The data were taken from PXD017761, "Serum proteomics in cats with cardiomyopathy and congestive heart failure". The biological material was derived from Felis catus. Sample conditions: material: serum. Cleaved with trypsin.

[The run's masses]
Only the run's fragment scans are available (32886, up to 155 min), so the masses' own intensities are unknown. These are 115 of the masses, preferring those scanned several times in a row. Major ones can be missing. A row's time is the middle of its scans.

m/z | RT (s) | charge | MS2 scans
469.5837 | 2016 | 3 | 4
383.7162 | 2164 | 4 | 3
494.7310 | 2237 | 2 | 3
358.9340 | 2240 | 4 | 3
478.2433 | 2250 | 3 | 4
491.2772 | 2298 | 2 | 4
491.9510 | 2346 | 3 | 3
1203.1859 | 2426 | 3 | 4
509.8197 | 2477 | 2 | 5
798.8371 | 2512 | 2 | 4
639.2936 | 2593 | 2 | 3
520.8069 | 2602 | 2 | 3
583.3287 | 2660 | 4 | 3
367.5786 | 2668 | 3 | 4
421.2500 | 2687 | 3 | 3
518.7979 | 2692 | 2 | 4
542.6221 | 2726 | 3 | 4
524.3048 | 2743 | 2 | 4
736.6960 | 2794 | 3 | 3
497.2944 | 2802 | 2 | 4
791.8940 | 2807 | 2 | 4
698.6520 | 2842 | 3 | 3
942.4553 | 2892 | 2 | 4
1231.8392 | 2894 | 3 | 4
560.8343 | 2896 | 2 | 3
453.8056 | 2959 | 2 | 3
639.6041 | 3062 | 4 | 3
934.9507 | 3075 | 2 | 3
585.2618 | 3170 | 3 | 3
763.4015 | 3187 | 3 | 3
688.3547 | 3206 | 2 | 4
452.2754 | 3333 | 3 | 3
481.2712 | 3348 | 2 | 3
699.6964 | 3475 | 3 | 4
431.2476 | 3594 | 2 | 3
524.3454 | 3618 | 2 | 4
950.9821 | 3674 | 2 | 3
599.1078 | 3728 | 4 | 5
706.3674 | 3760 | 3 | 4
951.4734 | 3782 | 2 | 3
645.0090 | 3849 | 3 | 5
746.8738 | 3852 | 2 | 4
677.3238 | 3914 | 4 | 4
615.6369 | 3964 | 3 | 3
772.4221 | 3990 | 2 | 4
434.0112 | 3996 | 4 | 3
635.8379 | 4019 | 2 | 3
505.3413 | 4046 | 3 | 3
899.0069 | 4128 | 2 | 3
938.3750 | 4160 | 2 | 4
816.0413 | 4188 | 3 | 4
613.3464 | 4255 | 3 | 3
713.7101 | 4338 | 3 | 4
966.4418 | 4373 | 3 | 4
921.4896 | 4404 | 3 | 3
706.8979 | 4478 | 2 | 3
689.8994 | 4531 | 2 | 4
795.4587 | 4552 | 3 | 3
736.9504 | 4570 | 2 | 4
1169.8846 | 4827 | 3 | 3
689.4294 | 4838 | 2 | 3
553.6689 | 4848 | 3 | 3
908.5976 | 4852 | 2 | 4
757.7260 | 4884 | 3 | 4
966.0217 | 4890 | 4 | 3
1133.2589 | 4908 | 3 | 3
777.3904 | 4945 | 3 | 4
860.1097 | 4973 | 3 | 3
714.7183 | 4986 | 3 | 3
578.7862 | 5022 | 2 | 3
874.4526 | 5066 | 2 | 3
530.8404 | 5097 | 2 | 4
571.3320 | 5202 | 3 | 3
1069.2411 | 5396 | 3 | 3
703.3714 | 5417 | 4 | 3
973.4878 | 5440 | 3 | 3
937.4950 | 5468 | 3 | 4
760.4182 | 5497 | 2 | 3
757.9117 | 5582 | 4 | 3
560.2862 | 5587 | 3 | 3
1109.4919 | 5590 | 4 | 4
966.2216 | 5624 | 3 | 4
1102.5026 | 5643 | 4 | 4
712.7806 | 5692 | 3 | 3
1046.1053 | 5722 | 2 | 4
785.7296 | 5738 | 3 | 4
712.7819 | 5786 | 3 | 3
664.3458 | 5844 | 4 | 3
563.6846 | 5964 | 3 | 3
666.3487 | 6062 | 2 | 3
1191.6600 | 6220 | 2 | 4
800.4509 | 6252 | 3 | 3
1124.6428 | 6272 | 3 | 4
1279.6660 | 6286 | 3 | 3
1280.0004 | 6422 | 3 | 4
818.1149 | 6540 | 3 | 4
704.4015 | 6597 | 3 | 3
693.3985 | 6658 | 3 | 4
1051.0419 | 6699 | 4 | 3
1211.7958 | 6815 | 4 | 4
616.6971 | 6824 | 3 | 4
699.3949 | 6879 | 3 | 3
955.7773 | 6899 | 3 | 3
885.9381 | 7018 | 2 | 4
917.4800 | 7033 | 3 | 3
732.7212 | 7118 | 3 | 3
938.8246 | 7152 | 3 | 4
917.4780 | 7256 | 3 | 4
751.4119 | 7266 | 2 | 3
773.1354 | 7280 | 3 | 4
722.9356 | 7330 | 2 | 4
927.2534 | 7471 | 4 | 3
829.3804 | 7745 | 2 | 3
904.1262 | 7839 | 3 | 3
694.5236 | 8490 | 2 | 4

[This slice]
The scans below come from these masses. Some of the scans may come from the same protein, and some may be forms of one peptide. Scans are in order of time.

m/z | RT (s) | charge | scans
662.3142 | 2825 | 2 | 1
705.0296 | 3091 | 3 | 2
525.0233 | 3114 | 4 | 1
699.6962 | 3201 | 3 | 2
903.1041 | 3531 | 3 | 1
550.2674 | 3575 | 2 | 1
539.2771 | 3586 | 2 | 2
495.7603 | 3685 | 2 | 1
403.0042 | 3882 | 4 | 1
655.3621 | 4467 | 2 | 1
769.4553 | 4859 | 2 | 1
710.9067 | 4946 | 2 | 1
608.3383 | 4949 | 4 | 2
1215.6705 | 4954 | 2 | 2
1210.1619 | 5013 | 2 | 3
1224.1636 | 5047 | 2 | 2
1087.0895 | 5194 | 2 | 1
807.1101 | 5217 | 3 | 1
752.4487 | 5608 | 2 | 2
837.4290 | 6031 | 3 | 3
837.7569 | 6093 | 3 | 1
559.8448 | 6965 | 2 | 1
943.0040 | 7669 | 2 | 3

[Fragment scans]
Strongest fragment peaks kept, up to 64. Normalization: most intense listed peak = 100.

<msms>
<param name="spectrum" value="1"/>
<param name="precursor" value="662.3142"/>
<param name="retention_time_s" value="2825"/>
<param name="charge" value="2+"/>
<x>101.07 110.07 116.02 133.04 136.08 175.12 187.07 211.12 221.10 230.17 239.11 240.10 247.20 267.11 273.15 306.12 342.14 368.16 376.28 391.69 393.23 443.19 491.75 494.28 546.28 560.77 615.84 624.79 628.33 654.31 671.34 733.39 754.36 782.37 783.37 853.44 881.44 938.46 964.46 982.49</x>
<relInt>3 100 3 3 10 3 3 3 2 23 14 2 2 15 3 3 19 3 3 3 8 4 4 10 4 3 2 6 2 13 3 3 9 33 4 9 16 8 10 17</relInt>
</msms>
Fragment ions: 342.14 is y3 +HEG, 443.19 is y4 +T, 393.23 is b1 +(+229.16)-Y, 494.28 is b2 +T, 654.31 is b3 +C(+57.02), 782.37 is b4 +Q, 881.44 is b5 +V, 982.49 is b6 +T, 624.79 is b8 2+ +HE, 187.07 is y2-H2O, 964.46 is b6-H2O, 853.44 is a5, 211.12 is int TH-CO, 221.10 is int TH-H2O, 239.11 is int TH, 267.11 is int HE, 368.16 is int THE, 101.07 is immonium Q, 110.07 is immonium H, 133.04 is immonium C(cam), 136.08 is immonium Y, 230.17 is whole tag
Sequence: (+229.16)-YTC(+57.02)QVTHEG
Match confidence: almost certain

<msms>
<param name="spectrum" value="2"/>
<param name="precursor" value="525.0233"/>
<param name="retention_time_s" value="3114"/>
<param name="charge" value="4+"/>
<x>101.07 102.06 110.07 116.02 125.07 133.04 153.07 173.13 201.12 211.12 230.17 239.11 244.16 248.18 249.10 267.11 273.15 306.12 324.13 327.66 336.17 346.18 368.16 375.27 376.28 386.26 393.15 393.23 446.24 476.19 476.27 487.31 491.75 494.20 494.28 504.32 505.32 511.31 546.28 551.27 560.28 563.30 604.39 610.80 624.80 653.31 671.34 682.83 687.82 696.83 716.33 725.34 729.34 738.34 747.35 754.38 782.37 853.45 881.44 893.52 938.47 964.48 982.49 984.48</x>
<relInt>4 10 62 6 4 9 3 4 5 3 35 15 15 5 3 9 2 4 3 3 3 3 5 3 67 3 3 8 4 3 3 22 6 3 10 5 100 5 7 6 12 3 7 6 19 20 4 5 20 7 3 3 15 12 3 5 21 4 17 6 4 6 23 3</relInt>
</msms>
Against scan 1, the neutral mass is about 773.45 Da heavier. Recurring here: that scan's b1, b2, b4, b5, b6 and b8 2+.
Fragment ions: 376.28 is y1 +K(+229.16), 505.32 is y2 +E, 604.39 is y3 +V, 393.23 is b1 +(+229.16)-Y, 494.28 is b2 +T, 782.37 is b4 +C(+57.02)Q, 881.44 is b5 +V, 982.49 is b6 +T, 560.28 is b7 2+ +H, 624.80 is b8 2+ +E, 653.31 is b9 2+ +G, 696.83 is b10 2+ +S, 747.35 is b11 2+ +T, 487.31 is y2-H2O, 244.16 is y2-H2O 2+, 476.27 is b2-H2O, 964.48 is b6-H2O, 551.27 is b7-H2O 2+, 687.82 is b10-H2O 2+, 738.34 is b11-H2O 2+, 754.38 is a4, 853.45 is a5, 173.13 is int VT-CO, 201.12 is int VT, 211.12 is int TH-CO, 239.11 is int TH, 249.10 is int HE-H2O, 267.11 is int HE, 306.12 is int HEG-H2O, 324.13 is int HEG, 368.16 is int THE, 101.07 is immonium Q, 102.06 is immonium E, 110.07 is immonium H, 133.04 is immonium C(cam), 230.17 is whole tag
Sequence: (+229.16)-YTC(+57.02)QVTHEGSTVEK(+229.16)
Match confidence: almost certain

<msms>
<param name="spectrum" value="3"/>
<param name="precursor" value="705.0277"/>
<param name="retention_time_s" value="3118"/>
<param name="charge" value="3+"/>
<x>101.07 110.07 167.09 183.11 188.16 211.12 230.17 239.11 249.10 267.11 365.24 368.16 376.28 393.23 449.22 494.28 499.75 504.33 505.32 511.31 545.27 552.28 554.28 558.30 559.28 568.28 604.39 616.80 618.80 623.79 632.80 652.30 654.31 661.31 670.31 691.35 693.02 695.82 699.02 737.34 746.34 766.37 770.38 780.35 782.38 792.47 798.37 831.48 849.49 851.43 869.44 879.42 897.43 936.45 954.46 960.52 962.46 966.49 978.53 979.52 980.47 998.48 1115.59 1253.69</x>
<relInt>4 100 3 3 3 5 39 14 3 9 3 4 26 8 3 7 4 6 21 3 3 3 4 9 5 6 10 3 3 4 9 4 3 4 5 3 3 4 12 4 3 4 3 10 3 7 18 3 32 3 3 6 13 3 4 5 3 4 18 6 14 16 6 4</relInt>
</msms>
Fragment ions: no assignments
Sequence: unassigned

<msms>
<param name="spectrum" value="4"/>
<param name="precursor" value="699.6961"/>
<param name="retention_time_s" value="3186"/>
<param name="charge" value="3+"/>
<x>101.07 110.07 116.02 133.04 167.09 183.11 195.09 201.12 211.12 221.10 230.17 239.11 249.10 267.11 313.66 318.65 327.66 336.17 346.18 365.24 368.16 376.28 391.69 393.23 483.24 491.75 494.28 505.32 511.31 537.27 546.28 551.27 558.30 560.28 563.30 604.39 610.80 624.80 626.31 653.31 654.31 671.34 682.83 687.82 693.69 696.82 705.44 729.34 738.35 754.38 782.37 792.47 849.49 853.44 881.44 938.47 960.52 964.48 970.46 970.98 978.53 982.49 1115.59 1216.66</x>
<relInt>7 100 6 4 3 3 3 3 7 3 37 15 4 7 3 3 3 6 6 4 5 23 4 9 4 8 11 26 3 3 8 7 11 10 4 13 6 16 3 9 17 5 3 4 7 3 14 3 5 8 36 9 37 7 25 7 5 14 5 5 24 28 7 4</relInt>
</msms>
Same neutral mass as scan 2, at another charge. The peaks in common include that scan's b6, b7 2+, b8 2+, b9 2+, b10 2+, y1, y2 and y3.
Fragment ions: 376.28 is y1 +K(+229.16), 505.32 is y2 +E, 604.39 is y3 +V, 705.44 is y4 +T, 792.47 is y5 +S, 849.49 is y6 +G, 978.53 is y7 +E, 1115.59 is y8 +H, 558.30 is y8 2+, 393.23 is b1 +(+229.16)-Y, 494.28 is b2 +T, 654.31 is b3 +C(+57.02), 782.37 is b4 +Q, 881.44 is b5 +V, 982.49 is b6 +T, 560.28 is b7 2+ +H, 624.80 is b8 2+ +E, 653.31 is b9 2+ +G, 696.82 is b10 2+ +S, 960.52 is y7-H2O, 964.48 is b6-H2O, 551.27 is b7-H2O 2+, 687.82 is b10-H2O 2+, 738.35 is b11-H2O 2+, 365.24 is a1, 626.31 is a3, 754.38 is a4, 853.44 is a5, 693.69 is prec-H2O 3+, 183.11 is int VT-H2O, 201.12 is int VT, 211.12 is int TH-CO, 221.10 is int TH-H2O, 239.11 is int TH, 249.10 is int HE-H2O, 267.11 is int HE, 368.16 is int THE, 101.07 is immonium Q, 110.07 is immonium H, 133.04 is immonium C(cam), 230.17 is whole tag
Sequence: (+229.16)-YTC(+57.02)QVTHEGSTVEK(+229.16)
Match confidence: almost certain

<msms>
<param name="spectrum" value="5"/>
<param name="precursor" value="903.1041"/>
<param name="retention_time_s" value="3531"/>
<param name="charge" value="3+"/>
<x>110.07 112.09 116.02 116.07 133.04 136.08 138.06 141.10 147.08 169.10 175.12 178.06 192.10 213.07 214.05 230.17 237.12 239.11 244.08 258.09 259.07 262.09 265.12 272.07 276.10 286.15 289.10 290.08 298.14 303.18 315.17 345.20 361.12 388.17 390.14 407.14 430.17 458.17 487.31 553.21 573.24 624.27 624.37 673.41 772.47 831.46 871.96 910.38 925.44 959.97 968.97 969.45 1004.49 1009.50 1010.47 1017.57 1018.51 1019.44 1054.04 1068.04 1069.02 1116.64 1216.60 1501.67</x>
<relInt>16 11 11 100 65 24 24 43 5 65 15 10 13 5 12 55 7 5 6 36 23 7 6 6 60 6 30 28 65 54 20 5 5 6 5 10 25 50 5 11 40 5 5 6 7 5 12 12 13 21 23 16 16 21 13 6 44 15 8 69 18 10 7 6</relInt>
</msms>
Fragment ions: 116.07 is y1 +P, 276.10 is y2 +C(+57.02), 573.24 is y5 +PAE, 265.12 is b2 +YT, 553.21 is b4 +C(+57.02)Q, 1019.44 is b8, 968.97 is b15 2+, 1018.51 is b16 2+ +V, 1068.04 is b17 2+ +V, 1216.60 is b20 2+ +PAE, 258.09 is y2-H2O, 458.17 is y4-H2O, 407.14 is b3-H2O, 959.97 is b15-H2O 2+, 1009.50 is b16-H2O 2+, 237.12 is a2, 298.14 is int PAE, 361.12 is int AEC(+57.02), 388.17 is int C(+57.02)QV, 673.41 is int VEK(+229.16)S, 110.07 is immonium H, 133.04 is immonium C(cam), 136.08 is immonium Y, 230.17 is whole tag
Sequence: YTC(+57.02)QVTHEGSTVEK(+229.16)SVVPAEC(+57.02)P
Match confidence: highly likely

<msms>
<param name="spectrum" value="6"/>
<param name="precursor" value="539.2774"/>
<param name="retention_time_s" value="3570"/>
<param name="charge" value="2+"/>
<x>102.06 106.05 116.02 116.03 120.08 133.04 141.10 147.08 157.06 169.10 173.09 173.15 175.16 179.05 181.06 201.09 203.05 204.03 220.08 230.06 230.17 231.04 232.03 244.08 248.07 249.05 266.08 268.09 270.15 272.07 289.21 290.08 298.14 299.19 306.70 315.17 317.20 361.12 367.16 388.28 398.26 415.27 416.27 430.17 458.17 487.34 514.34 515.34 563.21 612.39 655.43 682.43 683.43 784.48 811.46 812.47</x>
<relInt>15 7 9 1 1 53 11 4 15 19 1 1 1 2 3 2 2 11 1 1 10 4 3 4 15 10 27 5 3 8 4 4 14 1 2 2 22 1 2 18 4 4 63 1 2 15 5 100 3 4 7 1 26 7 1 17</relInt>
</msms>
Fragment ions: 106.05 is y1 +S, 266.08 is y2 +C(+57.02), 563.21 is y5 +PAE, 317.20 is b1 +(+229.16)-S, 416.27 is b2 +V, 515.34 is b3 +V, 612.39 is b4 +P, 683.43 is b5 +A, 812.47 is b6 +E, 248.07 is y2-H2O, 398.26 is b2-H2O, 289.21 is a1, 388.28 is a2, 487.34 is a3, 655.43 is a5, 784.48 is a6, 141.10 is int PA-CO, 169.10 is int PA, 173.09 is int AE-CO, 201.09 is int AE, 272.07 is int EC(+57.02)-H2O, 290.08 is int EC(+57.02), 298.14 is int PAE, 361.12 is int AEC(+57.02), 458.17 is int PAEC(+57.02), 102.06 is immonium E, 133.04 is immonium C(cam), 230.17 is whole tag
Sequence: (+229.16)-SVVPAEC(+57.02)S
Match confidence: almost certain

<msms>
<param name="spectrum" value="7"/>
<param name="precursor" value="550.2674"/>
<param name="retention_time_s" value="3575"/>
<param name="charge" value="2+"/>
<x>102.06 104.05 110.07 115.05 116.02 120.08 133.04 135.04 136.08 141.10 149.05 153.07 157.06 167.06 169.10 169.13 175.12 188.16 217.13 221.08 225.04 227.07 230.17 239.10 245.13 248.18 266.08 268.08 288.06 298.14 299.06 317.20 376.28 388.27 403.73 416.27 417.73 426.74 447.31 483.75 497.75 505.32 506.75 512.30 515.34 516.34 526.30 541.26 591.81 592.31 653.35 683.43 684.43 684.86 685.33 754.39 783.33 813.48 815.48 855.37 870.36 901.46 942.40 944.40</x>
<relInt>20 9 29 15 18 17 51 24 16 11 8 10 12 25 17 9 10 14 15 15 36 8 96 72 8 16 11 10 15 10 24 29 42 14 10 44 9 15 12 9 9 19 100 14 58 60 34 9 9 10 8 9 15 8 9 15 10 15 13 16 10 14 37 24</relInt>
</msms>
Fragment ions: 266.08 is y2 +C(+57.02)S, 783.33 is y7, 317.20 is b1 +(+229.16)-S, 416.27 is b2 +V, 515.34 is b3 +V, 683.43 is b5 +PA, 388.27 is a2, 541.26 is prec-H2O 2+, 133.04 is immonium C(cam), 230.17 is whole tag
Sequence: (+229.16)-SVVPAEC(+57.02)S with a sodium ion in place of a proton (+21.982 Da) (unlocalised)
Match confidence: about even

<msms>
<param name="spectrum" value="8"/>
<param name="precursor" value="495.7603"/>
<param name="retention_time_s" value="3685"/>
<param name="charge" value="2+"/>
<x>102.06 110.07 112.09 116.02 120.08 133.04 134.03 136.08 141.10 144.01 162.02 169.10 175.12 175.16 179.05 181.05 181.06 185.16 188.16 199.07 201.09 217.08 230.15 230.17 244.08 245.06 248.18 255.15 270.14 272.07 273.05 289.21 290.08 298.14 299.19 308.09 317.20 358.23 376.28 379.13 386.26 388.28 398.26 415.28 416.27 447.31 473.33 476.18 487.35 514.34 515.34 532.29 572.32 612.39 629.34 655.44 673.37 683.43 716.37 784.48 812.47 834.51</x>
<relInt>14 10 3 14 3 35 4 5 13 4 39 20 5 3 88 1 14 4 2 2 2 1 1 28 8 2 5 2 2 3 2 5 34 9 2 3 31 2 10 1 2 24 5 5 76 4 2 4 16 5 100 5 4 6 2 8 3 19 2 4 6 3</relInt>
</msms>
Compared with scan 6, this peptide measures about 87.03 Da lighter. Shared peaks include scan 6's b1, b2, b3, b4, b5 and b6. Shifted by that mass: scan 6's y2 to 179.05 (y1 here), y5 to 476.18 (y4 here).
Fragment ions: 179.05 is y1 +C(+57.02), 308.09 is y2 +E, 379.13 is y3 +A, 476.18 is y4 +P, 317.20 is b1 +(+229.16)-S, 416.27 is b2 +V, 515.34 is b3 +V, 612.39 is b4 +P, 683.43 is b5 +A, 812.47 is b6 +E, 290.08 is y2-H2O, 398.26 is b2-H2O, 289.21 is a1, 388.28 is a2, 487.35 is a3, 784.48 is a6, 141.10 is int PA-CO, 169.10 is int PA, 201.09 is int AE, 298.14 is int PAE, 102.06 is immonium E, 133.04 is immonium C(cam), 230.17 is whole tag
Sequence: (+229.16)-SVVPAEC(+57.02)
Match confidence: almost certain

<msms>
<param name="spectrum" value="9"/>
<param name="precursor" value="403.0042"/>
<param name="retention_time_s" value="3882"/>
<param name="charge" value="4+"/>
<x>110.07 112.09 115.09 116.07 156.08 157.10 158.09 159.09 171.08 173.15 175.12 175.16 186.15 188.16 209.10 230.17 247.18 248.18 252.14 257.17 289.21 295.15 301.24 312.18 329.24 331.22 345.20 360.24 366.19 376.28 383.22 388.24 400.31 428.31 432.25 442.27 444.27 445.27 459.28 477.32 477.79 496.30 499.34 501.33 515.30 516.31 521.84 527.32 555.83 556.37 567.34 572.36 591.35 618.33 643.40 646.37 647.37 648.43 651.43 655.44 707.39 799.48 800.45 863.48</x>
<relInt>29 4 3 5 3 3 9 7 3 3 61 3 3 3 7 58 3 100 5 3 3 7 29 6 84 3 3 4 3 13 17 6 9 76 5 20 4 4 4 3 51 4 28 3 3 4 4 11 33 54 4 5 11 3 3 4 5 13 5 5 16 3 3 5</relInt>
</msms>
Fragment ions: 376.28 is y1 +K(+229.16), 257.17 is y2 2+ +H, 442.27 is y6 2+, 477.79 is y7 2+ +A, 527.32 is y8 2+ +V, 555.83 is y9 2+ +G, 591.35 is y10 2+ +A, 329.24 is b1 +(+229.16)-V, 428.31 is b2 +V, 499.34 is b3 +A, 556.37 is b4 +G, 655.44 is b5 +V, 496.30 is y2-NH3, 567.34 is y3-NH3, 301.24 is a1, 400.31 is a2, 157.10 is int GV, 209.10 is int AH, 110.07 is immonium H, 230.17 is whole tag
Sequence: (+229.16)-VVAGVAN(+0.98)ALAHK(+229.16)
Match confidence: highly likely

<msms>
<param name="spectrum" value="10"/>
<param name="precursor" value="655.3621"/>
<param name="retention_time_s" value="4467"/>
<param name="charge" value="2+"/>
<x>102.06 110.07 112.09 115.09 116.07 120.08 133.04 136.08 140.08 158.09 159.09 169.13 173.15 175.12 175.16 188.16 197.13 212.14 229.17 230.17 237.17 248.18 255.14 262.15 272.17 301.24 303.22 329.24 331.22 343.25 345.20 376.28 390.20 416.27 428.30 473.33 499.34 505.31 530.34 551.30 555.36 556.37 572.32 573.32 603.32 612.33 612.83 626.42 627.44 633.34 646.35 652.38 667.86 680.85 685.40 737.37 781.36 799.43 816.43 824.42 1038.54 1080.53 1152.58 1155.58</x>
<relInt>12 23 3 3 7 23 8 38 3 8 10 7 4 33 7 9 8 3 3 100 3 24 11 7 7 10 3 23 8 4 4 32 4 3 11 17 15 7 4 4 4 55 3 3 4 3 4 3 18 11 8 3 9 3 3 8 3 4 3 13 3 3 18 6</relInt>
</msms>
Fragment ions: 175.12 is y1 +R, 272.17 is y2 +P, 573.32 is y5 +SLT, 816.43 is y7 +GW, 331.22 is b1 +(+229.16)-T, 551.30 is b3 +YG, 737.37 is b4 +W, 824.42 is b5 +S, 1038.54 is b7 +LT, 158.09 is y1-NH3, 255.14 is y2-NH3, 303.22 is a1, 646.35 is prec-H2O 2+, 112.09 is immonium R-NH3, 136.08 is immonium Y, 159.09 is immonium W, 230.17 is whole tag
Sequence: (+229.16)-TYGWSLTPR
Match confidence: almost certain

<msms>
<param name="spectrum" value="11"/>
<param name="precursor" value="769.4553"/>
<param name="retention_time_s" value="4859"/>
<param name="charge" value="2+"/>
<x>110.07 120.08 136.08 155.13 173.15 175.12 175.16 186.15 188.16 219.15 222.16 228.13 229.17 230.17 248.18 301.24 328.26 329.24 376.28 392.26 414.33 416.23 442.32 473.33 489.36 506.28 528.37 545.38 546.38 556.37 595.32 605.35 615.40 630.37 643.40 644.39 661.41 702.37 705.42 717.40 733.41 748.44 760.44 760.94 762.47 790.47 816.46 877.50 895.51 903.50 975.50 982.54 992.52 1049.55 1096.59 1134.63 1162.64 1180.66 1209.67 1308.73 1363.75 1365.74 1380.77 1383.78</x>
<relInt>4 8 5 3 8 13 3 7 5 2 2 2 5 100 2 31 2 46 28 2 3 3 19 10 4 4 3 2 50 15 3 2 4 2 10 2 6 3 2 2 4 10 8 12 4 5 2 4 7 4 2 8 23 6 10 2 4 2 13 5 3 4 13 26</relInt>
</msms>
Fragment ions: 376.28 is y1 +K(+229.16), 489.36 is y2 +L, 546.38 is y3 +G, 661.41 is y4 +D, 748.44 is y5 +S, 895.51 is y6 +F, 982.54 is y7 +S, 1096.59 is y8 +N, 1209.67 is y9 +L, 329.24 is b1 +(+229.16)-V, 442.32 is b2 +L, 556.37 is b3 +N, 643.40 is b4 +S, 790.47 is b5 +F, 877.50 is b6 +S, 992.52 is b7 +D, 1049.55 is b8 +G, 1162.64 is b9 +L, 975.50 is b7-NH3, 301.24 is a1, 414.33 is a2, 528.37 is a3, 615.40 is a4, 762.47 is a5, 760.44 is prec-H2O 2+, 760.94 is prec-NH3 2+, 228.13 is int LN, 120.08 is immonium F, 230.17 is whole tag
Sequence: (+229.16)-VLNSFSDGLK(+229.16)
Match confidence: almost certain

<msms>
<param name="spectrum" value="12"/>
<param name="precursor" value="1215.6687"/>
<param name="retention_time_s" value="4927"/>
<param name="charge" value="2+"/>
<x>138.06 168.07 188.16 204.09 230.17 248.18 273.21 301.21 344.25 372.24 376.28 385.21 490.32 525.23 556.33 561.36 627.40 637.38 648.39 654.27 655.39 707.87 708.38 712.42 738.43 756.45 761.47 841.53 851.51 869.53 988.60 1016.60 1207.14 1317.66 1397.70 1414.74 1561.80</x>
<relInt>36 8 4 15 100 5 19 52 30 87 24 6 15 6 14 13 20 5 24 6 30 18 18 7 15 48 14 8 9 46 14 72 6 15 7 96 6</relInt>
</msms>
Fragment ions: 376.28 is y1 +K(+229.16), 490.32 is y2 +N, 561.36 is y3 +A, 648.39 is y4 +S, 761.47 is y5 +L, 1414.74 is y11, 707.87 is y11 2+, 1561.80 is y12 +F, 301.21 is b1 +(+229.16)-A, 372.24 is b2 +A, 556.33 is b4 +PS, 655.39 is b5 +V, 756.45 is b6 +T, 869.53 is b7 +L, 1016.60 is b8 +F, 1397.70 is y11-NH3, 637.38 is b5-H2O, 738.43 is b6-H2O, 851.51 is b7-H2O, 273.21 is a1, 344.25 is a2, 627.40 is a5, 988.60 is a8, 385.21 is int PSVT, 525.23 is int PPSNE, 654.27 is int PPSNEE, 230.17 is whole tag, 708.38 is y11 2+ iso1
Sequence: (+229.16)-AAPSVTLFPPSNEELSANK(+229.16)
Match confidence: almost certain

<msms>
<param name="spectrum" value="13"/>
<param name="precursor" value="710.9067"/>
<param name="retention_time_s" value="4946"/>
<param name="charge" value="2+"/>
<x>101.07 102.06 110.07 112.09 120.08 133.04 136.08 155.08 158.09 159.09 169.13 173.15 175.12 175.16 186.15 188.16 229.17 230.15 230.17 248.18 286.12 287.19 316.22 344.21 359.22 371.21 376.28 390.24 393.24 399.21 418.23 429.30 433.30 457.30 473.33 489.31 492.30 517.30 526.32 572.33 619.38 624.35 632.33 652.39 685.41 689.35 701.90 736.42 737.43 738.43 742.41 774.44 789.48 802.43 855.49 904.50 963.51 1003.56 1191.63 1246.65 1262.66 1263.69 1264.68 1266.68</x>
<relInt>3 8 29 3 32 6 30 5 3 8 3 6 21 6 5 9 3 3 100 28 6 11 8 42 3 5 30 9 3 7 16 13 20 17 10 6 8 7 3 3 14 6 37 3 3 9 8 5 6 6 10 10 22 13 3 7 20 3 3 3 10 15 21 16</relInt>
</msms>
Fragment ions: 376.28 is y1 +K(+229.16), 433.30 is y2 +G, 619.38 is y3 +W, 789.48 is y5 +GL, 904.50 is y6 +N(+0.98), 1003.56 is y7 +V, 287.19 is b1 +(+229.16)-G, 418.23 is b2 +M, 517.30 is b3 +V, 632.33 is b4 +N(+0.98), 689.35 is b5 +G, 802.43 is b6 +L, 390.24 is a2, 489.31 is a3, 774.44 is a6, 701.90 is prec-H2O 2+, 159.09 is immonium W, 230.17 is whole tag
Sequence: (+229.16)-GMVN(+0.98)GLWGK(+229.16)
Match confidence: almost certain

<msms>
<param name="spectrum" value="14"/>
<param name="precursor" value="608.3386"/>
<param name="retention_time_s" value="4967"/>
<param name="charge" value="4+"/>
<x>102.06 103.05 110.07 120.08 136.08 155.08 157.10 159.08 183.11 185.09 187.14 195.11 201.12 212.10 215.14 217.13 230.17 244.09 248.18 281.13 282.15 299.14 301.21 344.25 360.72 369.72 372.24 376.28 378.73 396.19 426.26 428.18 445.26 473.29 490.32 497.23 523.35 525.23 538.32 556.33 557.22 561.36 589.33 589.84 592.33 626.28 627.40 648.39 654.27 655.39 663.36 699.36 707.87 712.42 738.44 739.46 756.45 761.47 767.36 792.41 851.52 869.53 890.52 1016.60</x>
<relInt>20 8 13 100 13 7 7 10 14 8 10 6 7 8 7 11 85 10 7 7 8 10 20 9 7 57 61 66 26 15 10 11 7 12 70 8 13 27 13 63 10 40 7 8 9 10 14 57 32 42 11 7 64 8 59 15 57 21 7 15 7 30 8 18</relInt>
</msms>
The same neutral mass as scan 12, at another charge. Recurring here: scan 12's b7, b8, y1, y2, y3, y4, y5 and y11 2+.
Fragment ions: 376.28 is y1 +K(+229.16), 490.32 is y2 +N, 561.36 is y3 +A, 648.39 is y4 +S, 761.47 is y5 +L, 890.52 is y6 +E, 707.87 is y11 2+, 301.21 is b1 +(+229.16)-A, 372.24 is b2 +A, 556.33 is b4 +PS, 655.39 is b5 +V, 756.45 is b6 +T, 869.53 is b7 +L, 1016.60 is b8 +F, 473.29 is y2-NH3, 699.36 is y11-NH3 2+, 538.32 is b4-H2O, 738.44 is b6-H2O, 851.52 is b7-H2O, 344.25 is a2, 627.40 is a5, 157.10 is int PS-CO, 159.08 is int SA, 183.11 is int VT-H2O, 185.09 is int PS, 187.14 is int TL-CO, 195.11 is int PP, 201.12 is int VT, 215.14 is int TL, 244.09 is int NE, 281.13 is int PSN-H2O, 282.15 is int PPS, 299.14 is int PSN, 396.19 is int PPSN, 428.18 is int PSNE, 525.23 is int PPSNE, 557.22 is int PSNEE, 654.27 is int PPSNEE, 102.06 is immonium E, 120.08 is immonium F, 230.17 is whole tag
Sequence: (+229.16)-AAPSVTLFPPSNEELSANK(+229.16)
Match confidence: almost certain

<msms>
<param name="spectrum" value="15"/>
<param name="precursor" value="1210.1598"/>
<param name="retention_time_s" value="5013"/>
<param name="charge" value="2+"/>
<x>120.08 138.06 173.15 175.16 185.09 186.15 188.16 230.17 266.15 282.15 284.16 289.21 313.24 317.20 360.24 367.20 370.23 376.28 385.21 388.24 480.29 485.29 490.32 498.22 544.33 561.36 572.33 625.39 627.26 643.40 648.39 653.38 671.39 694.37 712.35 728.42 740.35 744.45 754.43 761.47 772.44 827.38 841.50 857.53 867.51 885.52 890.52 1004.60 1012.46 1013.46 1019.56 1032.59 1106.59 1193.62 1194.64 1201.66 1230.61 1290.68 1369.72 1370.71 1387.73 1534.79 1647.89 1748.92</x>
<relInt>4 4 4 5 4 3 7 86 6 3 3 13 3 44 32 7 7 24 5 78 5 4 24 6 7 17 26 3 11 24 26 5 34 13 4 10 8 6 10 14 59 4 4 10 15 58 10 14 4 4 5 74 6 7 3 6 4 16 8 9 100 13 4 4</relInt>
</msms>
Fragment ions: 376.28 is y1 +K(+229.16), 490.32 is y2 +N, 561.36 is y3 +A, 648.39 is y4 +S, 761.47 is y5 +L, 890.52 is y6 +E, 1019.56 is y7 +E, 1106.59 is y8 +S, 1193.62 is y9 +S, 1290.68 is y10 +P, 1387.73 is y11 +P, 694.37 is y11 2+, 1534.79 is y12 +F, 1647.89 is y13 +L, 1748.92 is y14 +T, 317.20 is b1 +(+229.16)-S, 388.24 is b2 +A, 485.29 is b3 +P, 572.33 is b4 +S, 671.39 is b5 +V, 772.44 is b6 +T, 885.52 is b7 +L, 1032.59 is b8 +F, 544.33 is y3-NH3, 744.45 is y5-NH3, 1369.72 is y11-H2O, 1370.71 is y11-NH3, 370.23 is b2-H2O, 653.38 is b5-H2O, 754.43 is b6-H2O, 867.51 is b7-H2O, 289.21 is a1, 360.24 is a2, 643.40 is a5, 857.53 is a7, 1004.60 is a8, 1201.66 is prec-NH3 2+, 185.09 is int PS, 266.15 is int PSV-H2O, 282.15 is int PPS, 284.16 is int PSV, 385.21 is int PSVT, 498.22 is int PPSSE, 627.26 is int PPSSEE, 120.08 is immonium F, 230.17 is whole tag
Sequence: (+229.16)-SAPSVTLFPPSSEELSANK(+229.16)
Match confidence: almost certain

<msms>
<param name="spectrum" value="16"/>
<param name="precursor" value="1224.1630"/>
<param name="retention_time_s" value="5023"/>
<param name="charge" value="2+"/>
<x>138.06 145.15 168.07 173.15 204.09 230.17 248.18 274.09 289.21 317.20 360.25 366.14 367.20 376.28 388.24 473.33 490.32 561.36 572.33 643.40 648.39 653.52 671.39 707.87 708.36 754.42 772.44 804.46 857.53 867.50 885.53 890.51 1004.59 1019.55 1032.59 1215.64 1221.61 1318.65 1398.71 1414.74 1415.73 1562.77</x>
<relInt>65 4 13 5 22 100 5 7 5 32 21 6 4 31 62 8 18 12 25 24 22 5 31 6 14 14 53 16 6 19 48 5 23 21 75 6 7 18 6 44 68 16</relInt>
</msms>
Fragment ions: 376.28 is y1 +K(+229.16), 490.32 is y2 +N, 561.36 is y3 +A, 648.39 is y4 +S, 890.51 is y6 +EL, 1019.55 is y7 +E, 1221.61 is y9 +SN(+0.98), 1318.65 is y10 +P, 1415.73 is y11 +P, 708.36 is y11 2+, 1562.77 is y12 +F, 317.20 is b1 +(+229.16)-S, 388.24 is b2 +A, 572.33 is b4 +PS, 671.39 is b5 +V, 772.44 is b6 +T, 885.53 is b7 +L, 1032.59 is b8 +F, 1398.71 is y11-NH3, 754.42 is b6-H2O, 867.50 is b7-H2O, 289.21 is a1, 360.25 is a2, 643.40 is a5, 857.53 is a7, 1215.64 is prec-NH3 2+, 230.17 is whole tag
Sequence: (+229.16)-SAPSVTLFPPSN(+0.98)EELSANK(+229.16)
Match confidence: almost certain

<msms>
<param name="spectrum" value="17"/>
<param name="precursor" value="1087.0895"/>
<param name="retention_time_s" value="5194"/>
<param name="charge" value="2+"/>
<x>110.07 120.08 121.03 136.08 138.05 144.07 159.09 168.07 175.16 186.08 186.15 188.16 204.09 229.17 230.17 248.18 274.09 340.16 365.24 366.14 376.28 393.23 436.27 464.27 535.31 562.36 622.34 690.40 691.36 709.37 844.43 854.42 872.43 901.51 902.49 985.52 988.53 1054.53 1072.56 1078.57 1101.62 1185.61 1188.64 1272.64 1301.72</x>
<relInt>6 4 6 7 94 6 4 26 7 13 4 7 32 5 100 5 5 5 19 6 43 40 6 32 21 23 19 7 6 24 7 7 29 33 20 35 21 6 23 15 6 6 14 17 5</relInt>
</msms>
Fragment ions: 376.28 is y1 +K(+229.16), 562.36 is y2 +W, 690.40 is y3 +Q, 901.51 is y5 +PN, 988.53 is y6 +S, 1101.62 is y7 +L, 1188.64 is y8 +S, 1301.72 is y9 +L, 393.23 is b1 +(+229.16)-Y, 464.27 is b2 +A, 535.31 is b3 +A, 622.34 is b4 +S, 709.37 is b5 +S, 872.43 is b6 +Y, 985.52 is b7 +L, 1072.56 is b8 +S, 1185.61 is b9 +L, 691.36 is b5-H2O, 854.42 is b6-H2O, 1054.53 is b8-H2O, 365.24 is a1, 436.27 is a2, 844.43 is a6, 1078.57 is prec-NH3 2+, 340.16 is int PNQ, 136.08 is immonium Y, 159.09 is immonium W, 230.17 is whole tag
Sequence: (+229.16)-YAASSYLSLSPNQWK(+229.16)
Match confidence: almost certain

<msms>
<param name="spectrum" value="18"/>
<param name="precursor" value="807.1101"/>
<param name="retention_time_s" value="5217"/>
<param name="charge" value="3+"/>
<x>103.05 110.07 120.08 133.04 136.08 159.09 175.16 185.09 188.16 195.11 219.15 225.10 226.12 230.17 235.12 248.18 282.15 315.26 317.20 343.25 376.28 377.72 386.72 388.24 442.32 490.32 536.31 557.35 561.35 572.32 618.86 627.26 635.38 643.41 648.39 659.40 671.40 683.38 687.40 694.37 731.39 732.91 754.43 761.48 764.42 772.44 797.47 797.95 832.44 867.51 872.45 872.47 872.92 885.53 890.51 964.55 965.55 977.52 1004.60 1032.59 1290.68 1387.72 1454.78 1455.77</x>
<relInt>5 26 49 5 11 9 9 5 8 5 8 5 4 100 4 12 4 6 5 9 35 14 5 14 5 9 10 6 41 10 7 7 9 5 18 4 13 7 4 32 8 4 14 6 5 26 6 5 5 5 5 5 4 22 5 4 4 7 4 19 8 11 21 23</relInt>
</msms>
The same neutral mass as scan 15, at another charge, but 3 min later. Recurring here: that scan's y1, y2, y4, y5, y6, y10, y11 and y11 2+.
Fragment ions: 376.28 is y1 +K(+229.16), 490.32 is y2 +N, 648.39 is y4 +SA, 761.48 is y5 +L, 890.51 is y6 +E, 1290.68 is y10, 1387.72 is y11 +P, 694.37 is y11 2+, 317.20 is b1 +(+229.16)-S, 388.24 is b2 +A, 572.32 is b4 +PS, 671.40 is b5 +V, 772.44 is b6 +T, 885.53 is b7 +L, 1032.59 is b8 +F, 754.43 is b6-H2O, 867.51 is b7-H2O, 1004.60 is a8, 185.09 is int PS, 195.11 is int PP, 282.15 is int PPS, 627.26 is int PPSSEE, 120.08 is immonium F, 230.17 is whole tag
Sequence: (+229.16)-SAPSVTLFPPSSEELSANK(+229.16)
Match confidence: almost certain

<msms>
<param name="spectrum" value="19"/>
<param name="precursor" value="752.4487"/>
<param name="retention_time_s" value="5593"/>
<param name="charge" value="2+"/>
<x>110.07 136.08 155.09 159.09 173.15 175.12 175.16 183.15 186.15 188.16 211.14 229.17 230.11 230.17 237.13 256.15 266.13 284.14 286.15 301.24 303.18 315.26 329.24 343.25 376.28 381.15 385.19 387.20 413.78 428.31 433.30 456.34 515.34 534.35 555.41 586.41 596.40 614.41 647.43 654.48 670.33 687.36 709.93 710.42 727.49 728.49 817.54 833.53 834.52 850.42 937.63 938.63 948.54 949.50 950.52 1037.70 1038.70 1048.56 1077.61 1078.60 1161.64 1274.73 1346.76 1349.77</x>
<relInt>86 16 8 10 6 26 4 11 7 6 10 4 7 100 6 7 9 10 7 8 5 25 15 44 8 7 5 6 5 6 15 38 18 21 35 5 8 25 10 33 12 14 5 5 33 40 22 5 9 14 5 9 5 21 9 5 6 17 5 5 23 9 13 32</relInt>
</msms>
Fragment ions: 175.12 is y1 +R, 303.18 is y2 +Q, 687.36 is y5 +PWT, 850.42 is y6 +Y, 1048.56 is y8 +VV, 1161.64 is y9 +L, 343.25 is b1 +(+229.16)-L, 456.34 is b2 +L, 555.41 is b3 +V, 654.48 is b4 +V, 817.54 is b5 +Y, 286.15 is y2-NH3, 387.20 is y3-NH3, 670.33 is y5-NH3, 315.26 is a1, 385.19 is int PWT, 136.08 is immonium Y, 159.09 is immonium W, 230.17 is whole tag
Sequence: (+229.16)-LLVVYPWTQR
Match confidence: almost certain

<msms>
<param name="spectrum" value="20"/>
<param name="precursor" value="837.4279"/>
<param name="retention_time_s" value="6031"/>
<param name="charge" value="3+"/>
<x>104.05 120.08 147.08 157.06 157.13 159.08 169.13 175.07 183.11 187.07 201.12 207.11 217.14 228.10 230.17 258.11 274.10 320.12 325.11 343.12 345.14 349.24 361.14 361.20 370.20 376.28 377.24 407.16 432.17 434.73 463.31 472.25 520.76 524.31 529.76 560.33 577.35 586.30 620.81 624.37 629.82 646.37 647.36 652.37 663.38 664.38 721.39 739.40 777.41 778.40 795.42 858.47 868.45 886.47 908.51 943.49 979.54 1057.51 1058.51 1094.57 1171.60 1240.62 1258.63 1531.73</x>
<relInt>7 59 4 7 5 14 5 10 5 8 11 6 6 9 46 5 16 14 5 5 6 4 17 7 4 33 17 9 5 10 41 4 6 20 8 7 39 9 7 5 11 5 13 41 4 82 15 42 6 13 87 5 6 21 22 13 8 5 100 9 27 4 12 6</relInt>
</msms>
Fragment ions: 376.28 is y1 +K(+229.16), 463.31 is y2 +S, 577.35 is y3 +N, 664.38 is y4 +S, 795.42 is y5 +M, 908.51 is y6 +I, 979.54 is y7 +A, 1094.57 is y8 +D, 377.24 is b1 +(+229.16)-F, 524.31 is b2 +F, 652.37 is b3 +Q, 739.40 is b4 +S, 886.47 is b5 +F, 943.49 is b6 +G, 1058.51 is b7 +D, 1171.60 is b8 +L, 1258.63 is b9 +S, 1531.73 is b12 +SAD, 560.33 is y3-NH3, 646.37 is y4-H2O, 647.36 is y4-NH3, 777.41 is y5-H2O, 778.40 is y5-NH3, 721.39 is b4-H2O, 868.45 is b5-H2O, 1240.62 is b9-H2O, 349.24 is a1, 624.37 is a3, 858.47 is a5, 147.08 is int SS-CO, 157.06 is int SS-H2O, 159.08 is int SA, 175.07 is int SS, 183.11 is int LS-H2O, 187.07 is int AD, 201.12 is int LS, 258.11 is int ADA, 274.10 is int SAD, 320.12 is int FGD, 345.14 is int SADA, 361.14 is int SSAD, 407.16 is int SFGD, 104.05 is immonium M, 120.08 is immonium F, 230.17 is whole tag
Sequence: (+229.16)-FFQSFGDLSSADAIMSNSK(+229.16)
Match confidence: almost certain

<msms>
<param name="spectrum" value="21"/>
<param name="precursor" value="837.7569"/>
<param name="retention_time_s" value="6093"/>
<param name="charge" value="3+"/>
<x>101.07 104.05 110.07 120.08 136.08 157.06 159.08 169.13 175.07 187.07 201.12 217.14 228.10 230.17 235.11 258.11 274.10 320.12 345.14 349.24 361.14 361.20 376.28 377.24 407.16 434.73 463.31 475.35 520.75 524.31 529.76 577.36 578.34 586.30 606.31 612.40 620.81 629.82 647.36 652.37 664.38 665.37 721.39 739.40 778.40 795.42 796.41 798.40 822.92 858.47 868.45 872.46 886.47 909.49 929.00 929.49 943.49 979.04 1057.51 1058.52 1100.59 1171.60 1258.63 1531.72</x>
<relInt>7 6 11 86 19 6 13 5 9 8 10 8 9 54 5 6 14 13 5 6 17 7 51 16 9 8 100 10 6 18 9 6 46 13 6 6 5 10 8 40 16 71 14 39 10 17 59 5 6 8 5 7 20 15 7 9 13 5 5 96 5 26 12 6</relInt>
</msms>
Compared with scan 20, this peptide measures about 0.99 Da heavier. The peaks in common include scan 20's b5, b6, b7, b8, b9, b12, y1 and y2. Moved by the same mass: scan 20's y3 to 578.34, y4 to 665.37, y5 to 796.41, y6 to 909.49.
Fragment ions: 376.28 is y1 +K(+229.16), 463.31 is y2 +S, 578.34 is y3 +N(+0.98), 665.37 is y4 +S, 796.41 is y5 +M, 909.49 is y6 +I, 377.24 is b1 +(+229.16)-F, 524.31 is b2 +F, 652.37 is b3 +Q, 739.40 is b4 +S, 886.47 is b5 +F, 943.49 is b6 +G, 1058.52 is b7 +D, 1171.60 is b8 +L, 1258.63 is b9 +S, 1531.72 is b12 +SAD, 647.36 is y4-H2O, 778.40 is y5-H2O, 721.39 is b4-H2O, 868.45 is b5-H2O, 349.24 is a1, 858.47 is a5, 157.06 is int SS-H2O, 159.08 is int SA, 175.07 is int SS, 187.07 is int AD, 201.12 is int LS, 235.11 is int SF, 258.11 is int ADA, 274.10 is int SAD, 320.12 is int FGD, 345.14 is int SADA, 361.14 is int SSAD, 407.16 is int SFGD, 101.07 is immonium Q, 104.05 is immonium M, 120.08 is immonium F, 230.17 is whole tag
Sequence: (+229.16)-FFQSFGDLSSADAIMSN(+0.98)SK(+229.16)
Match confidence: almost certain

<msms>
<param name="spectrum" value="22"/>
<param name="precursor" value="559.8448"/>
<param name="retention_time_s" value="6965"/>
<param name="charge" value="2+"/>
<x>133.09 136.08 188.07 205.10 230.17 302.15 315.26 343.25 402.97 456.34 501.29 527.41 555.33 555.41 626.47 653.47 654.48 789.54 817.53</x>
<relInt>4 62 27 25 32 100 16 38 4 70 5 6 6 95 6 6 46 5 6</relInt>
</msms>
Against scan 19, this peptide measures about 385.21 Da lighter. Recurring here: scan 19's b1, b2, b3 and b4. Moved by the same mass: scan 19's y5 to 302.15 (y2 here).
Fragment ions: 205.10 is y1 +W, 302.15 is y2 +P, 343.25 is b1 +(+229.16)-L, 456.34 is b2 +L, 555.41 is b3 +V, 654.48 is b4 +V, 315.26 is a1, 527.41 is a3, 136.08 is immonium Y, 230.17 is whole tag
Sequence: (+229.16)-LLVVYPW
Match confidence: almost certain

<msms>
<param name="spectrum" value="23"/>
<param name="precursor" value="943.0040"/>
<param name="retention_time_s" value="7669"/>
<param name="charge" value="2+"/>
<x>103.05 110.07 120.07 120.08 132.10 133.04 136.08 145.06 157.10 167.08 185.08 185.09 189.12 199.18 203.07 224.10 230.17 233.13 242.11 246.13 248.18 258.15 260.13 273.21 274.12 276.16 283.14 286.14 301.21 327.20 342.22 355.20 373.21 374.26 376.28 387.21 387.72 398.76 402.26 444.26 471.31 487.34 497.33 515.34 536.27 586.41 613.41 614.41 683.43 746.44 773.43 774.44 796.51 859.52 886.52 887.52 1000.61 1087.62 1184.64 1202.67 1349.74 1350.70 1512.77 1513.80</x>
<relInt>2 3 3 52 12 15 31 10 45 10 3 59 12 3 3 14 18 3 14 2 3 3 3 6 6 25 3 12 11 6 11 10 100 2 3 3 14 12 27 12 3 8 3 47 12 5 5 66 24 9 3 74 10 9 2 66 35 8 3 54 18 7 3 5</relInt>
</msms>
Fragment ions: 132.10 is y1 +L, 189.12 is y2 +G, 276.16 is y3 +S, 373.21 is y4 +P, 536.27 is y5 +Y, 301.21 is b1 +(+229.16)-A, 402.26 is b2 +T, 515.34 is b3 +L, 614.41 is b4 +V, 774.44 is b5 +C(+57.02), 887.52 is b6 +L, 1000.61 is b7 +I, 1202.67 is b9 +SD, 1349.74 is b10 +F, 258.15 is y3-H2O, 355.20 is y4-H2O, 497.33 is b3-H2O, 273.21 is a1, 487.34 is a3, 586.41 is a4, 746.44 is a5, 145.06 is int SG, 157.10 is int PS-CO, 167.08 is int PS-H2O, 185.09 is int PS, 203.07 is int SD, 224.10 is int PSG-H2O, 242.11 is int PSG, 246.13 is int C(+57.02)L-CO, 274.12 is int C(+57.02)L, 387.21 is int C(+57.02)LI, 120.08 is immonium F, 133.04 is immonium C(cam), 136.08 is immonium Y, 230.17 is whole tag
Sequence: (+229.16)-ATLVC(+57.02)LISDFYPSGL
Match confidence: almost certain

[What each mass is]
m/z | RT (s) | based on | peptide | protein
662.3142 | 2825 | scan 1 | (+229.16)-YTC(+57.02)QVTHEG | a variant or close relative of Ig-like domain-containing protein (A0ABI7XRN6)
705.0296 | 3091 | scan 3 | unknown | -
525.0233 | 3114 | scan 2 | (+229.16)-YTC(+57.02)QVTHEGSTVEK(+229.16) | a variant or close relative of Ig-like domain-containing protein (A0ABI7XRN6)
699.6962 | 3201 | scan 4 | (+229.16)-YTC(+57.02)QVTHEGSTVEK(+229.16) | a variant or close relative of Ig-like domain-containing protein (A0ABI7XRN6)
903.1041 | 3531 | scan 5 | YTC(+57.02)QVTHEGSTVEK(+229.16)SVVPAEC(+57.02)P | a variant or close relative of Ig-like domain-containing protein (A0ABI7XRN6)
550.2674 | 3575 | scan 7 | (+229.16)-SVVPAEC(+57.02)S + a sodium ion in place of a proton (+21.982 Da) (site open) (only a guess) | a variant or close relative of Ig-like domain-containing protein (A0ABI7XRN6), if the peptide is right
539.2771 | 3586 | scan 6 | (+229.16)-SVVPAEC(+57.02)S | a variant or close relative of Ig-like domain-containing protein (A0ABI7XRN6)
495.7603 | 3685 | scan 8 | (+229.16)-SVVPAEC(+57.02) | a variant or close relative of Ig-like domain-containing protein (A0ABI7XRN6)
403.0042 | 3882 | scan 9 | (+229.16)-VVAGVAN(+0.98)ALAHK(+229.16) | HBB (or a close relative)
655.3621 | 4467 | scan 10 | (+229.16)-TYGWSLTPR | F13B
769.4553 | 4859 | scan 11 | (+229.16)-VLNSFSDGLK(+229.16) | HBB (or a close relative)
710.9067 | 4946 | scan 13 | (+229.16)-GMVN(+0.98)GLWGK(+229.16) | a variant or close relative of HBB
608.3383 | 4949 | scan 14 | (+229.16)-AAPSVTLFPPSNEELSANK(+229.16) | a variant or close relative of Ig-like domain-containing protein (A0ABI7XRN6)
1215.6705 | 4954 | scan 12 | (+229.16)-AAPSVTLFPPSNEELSANK(+229.16) | a variant or close relative of Ig-like domain-containing protein (A0ABI7XRN6)
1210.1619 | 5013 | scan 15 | (+229.16)-SAPSVTLFPPSSEELSANK(+229.16) | a variant or close relative of Ig-like domain-containing protein (A0ABI7XRN6)
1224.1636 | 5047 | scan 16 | (+229.16)-SAPSVTLFPPSN(+0.98)EELSANK(+229.16) | Ig-like domain-containing protein (A0ABI7XRN6)
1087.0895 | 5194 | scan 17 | (+229.16)-YAASSYLSLSPNQWK(+229.16) | a variant or close relative of Ig-like domain-containing protein (A0ABI7XRN6)
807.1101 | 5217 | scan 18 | (+229.16)-SAPSVTLFPPSSEELSANK(+229.16) | a variant or close relative of Ig-like domain-containing protein (A0ABI7XRN6)
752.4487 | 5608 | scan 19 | (+229.16)-LLVVYPWTQR | HBB (or a close relative)
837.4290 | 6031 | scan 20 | (+229.16)-FFQSFGDLSSADAIMSNSK(+229.16) | a variant or close relative of HBB
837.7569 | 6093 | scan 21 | (+229.16)-FFQSFGDLSSADAIMSN(+0.98)SK(+229.16) | a variant or close relative of HBB
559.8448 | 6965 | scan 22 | (+229.16)-LLVVYPW | HBB (or a close relative)
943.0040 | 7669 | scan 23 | (+229.16)-ATLVC(+57.02)LISDFYPSGL | Ig-like domain-containing protein (A0ABI7XRN6)

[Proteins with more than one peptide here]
- Scans 1, 2, 4, 5, 6, 8, 12, 14, 15, 16, 17, 18 and 23: 10 peptides of Ig-like domain-containing protein (A0ABI7XRN6) or of its close relatives. Scan 7 may belong here too.
- Scans 9, 11, 13, 19, 20, 21 and 22: 6 peptides of Hemoglobin subunit beta-A/B (HBB, P07412) or of its close relatives.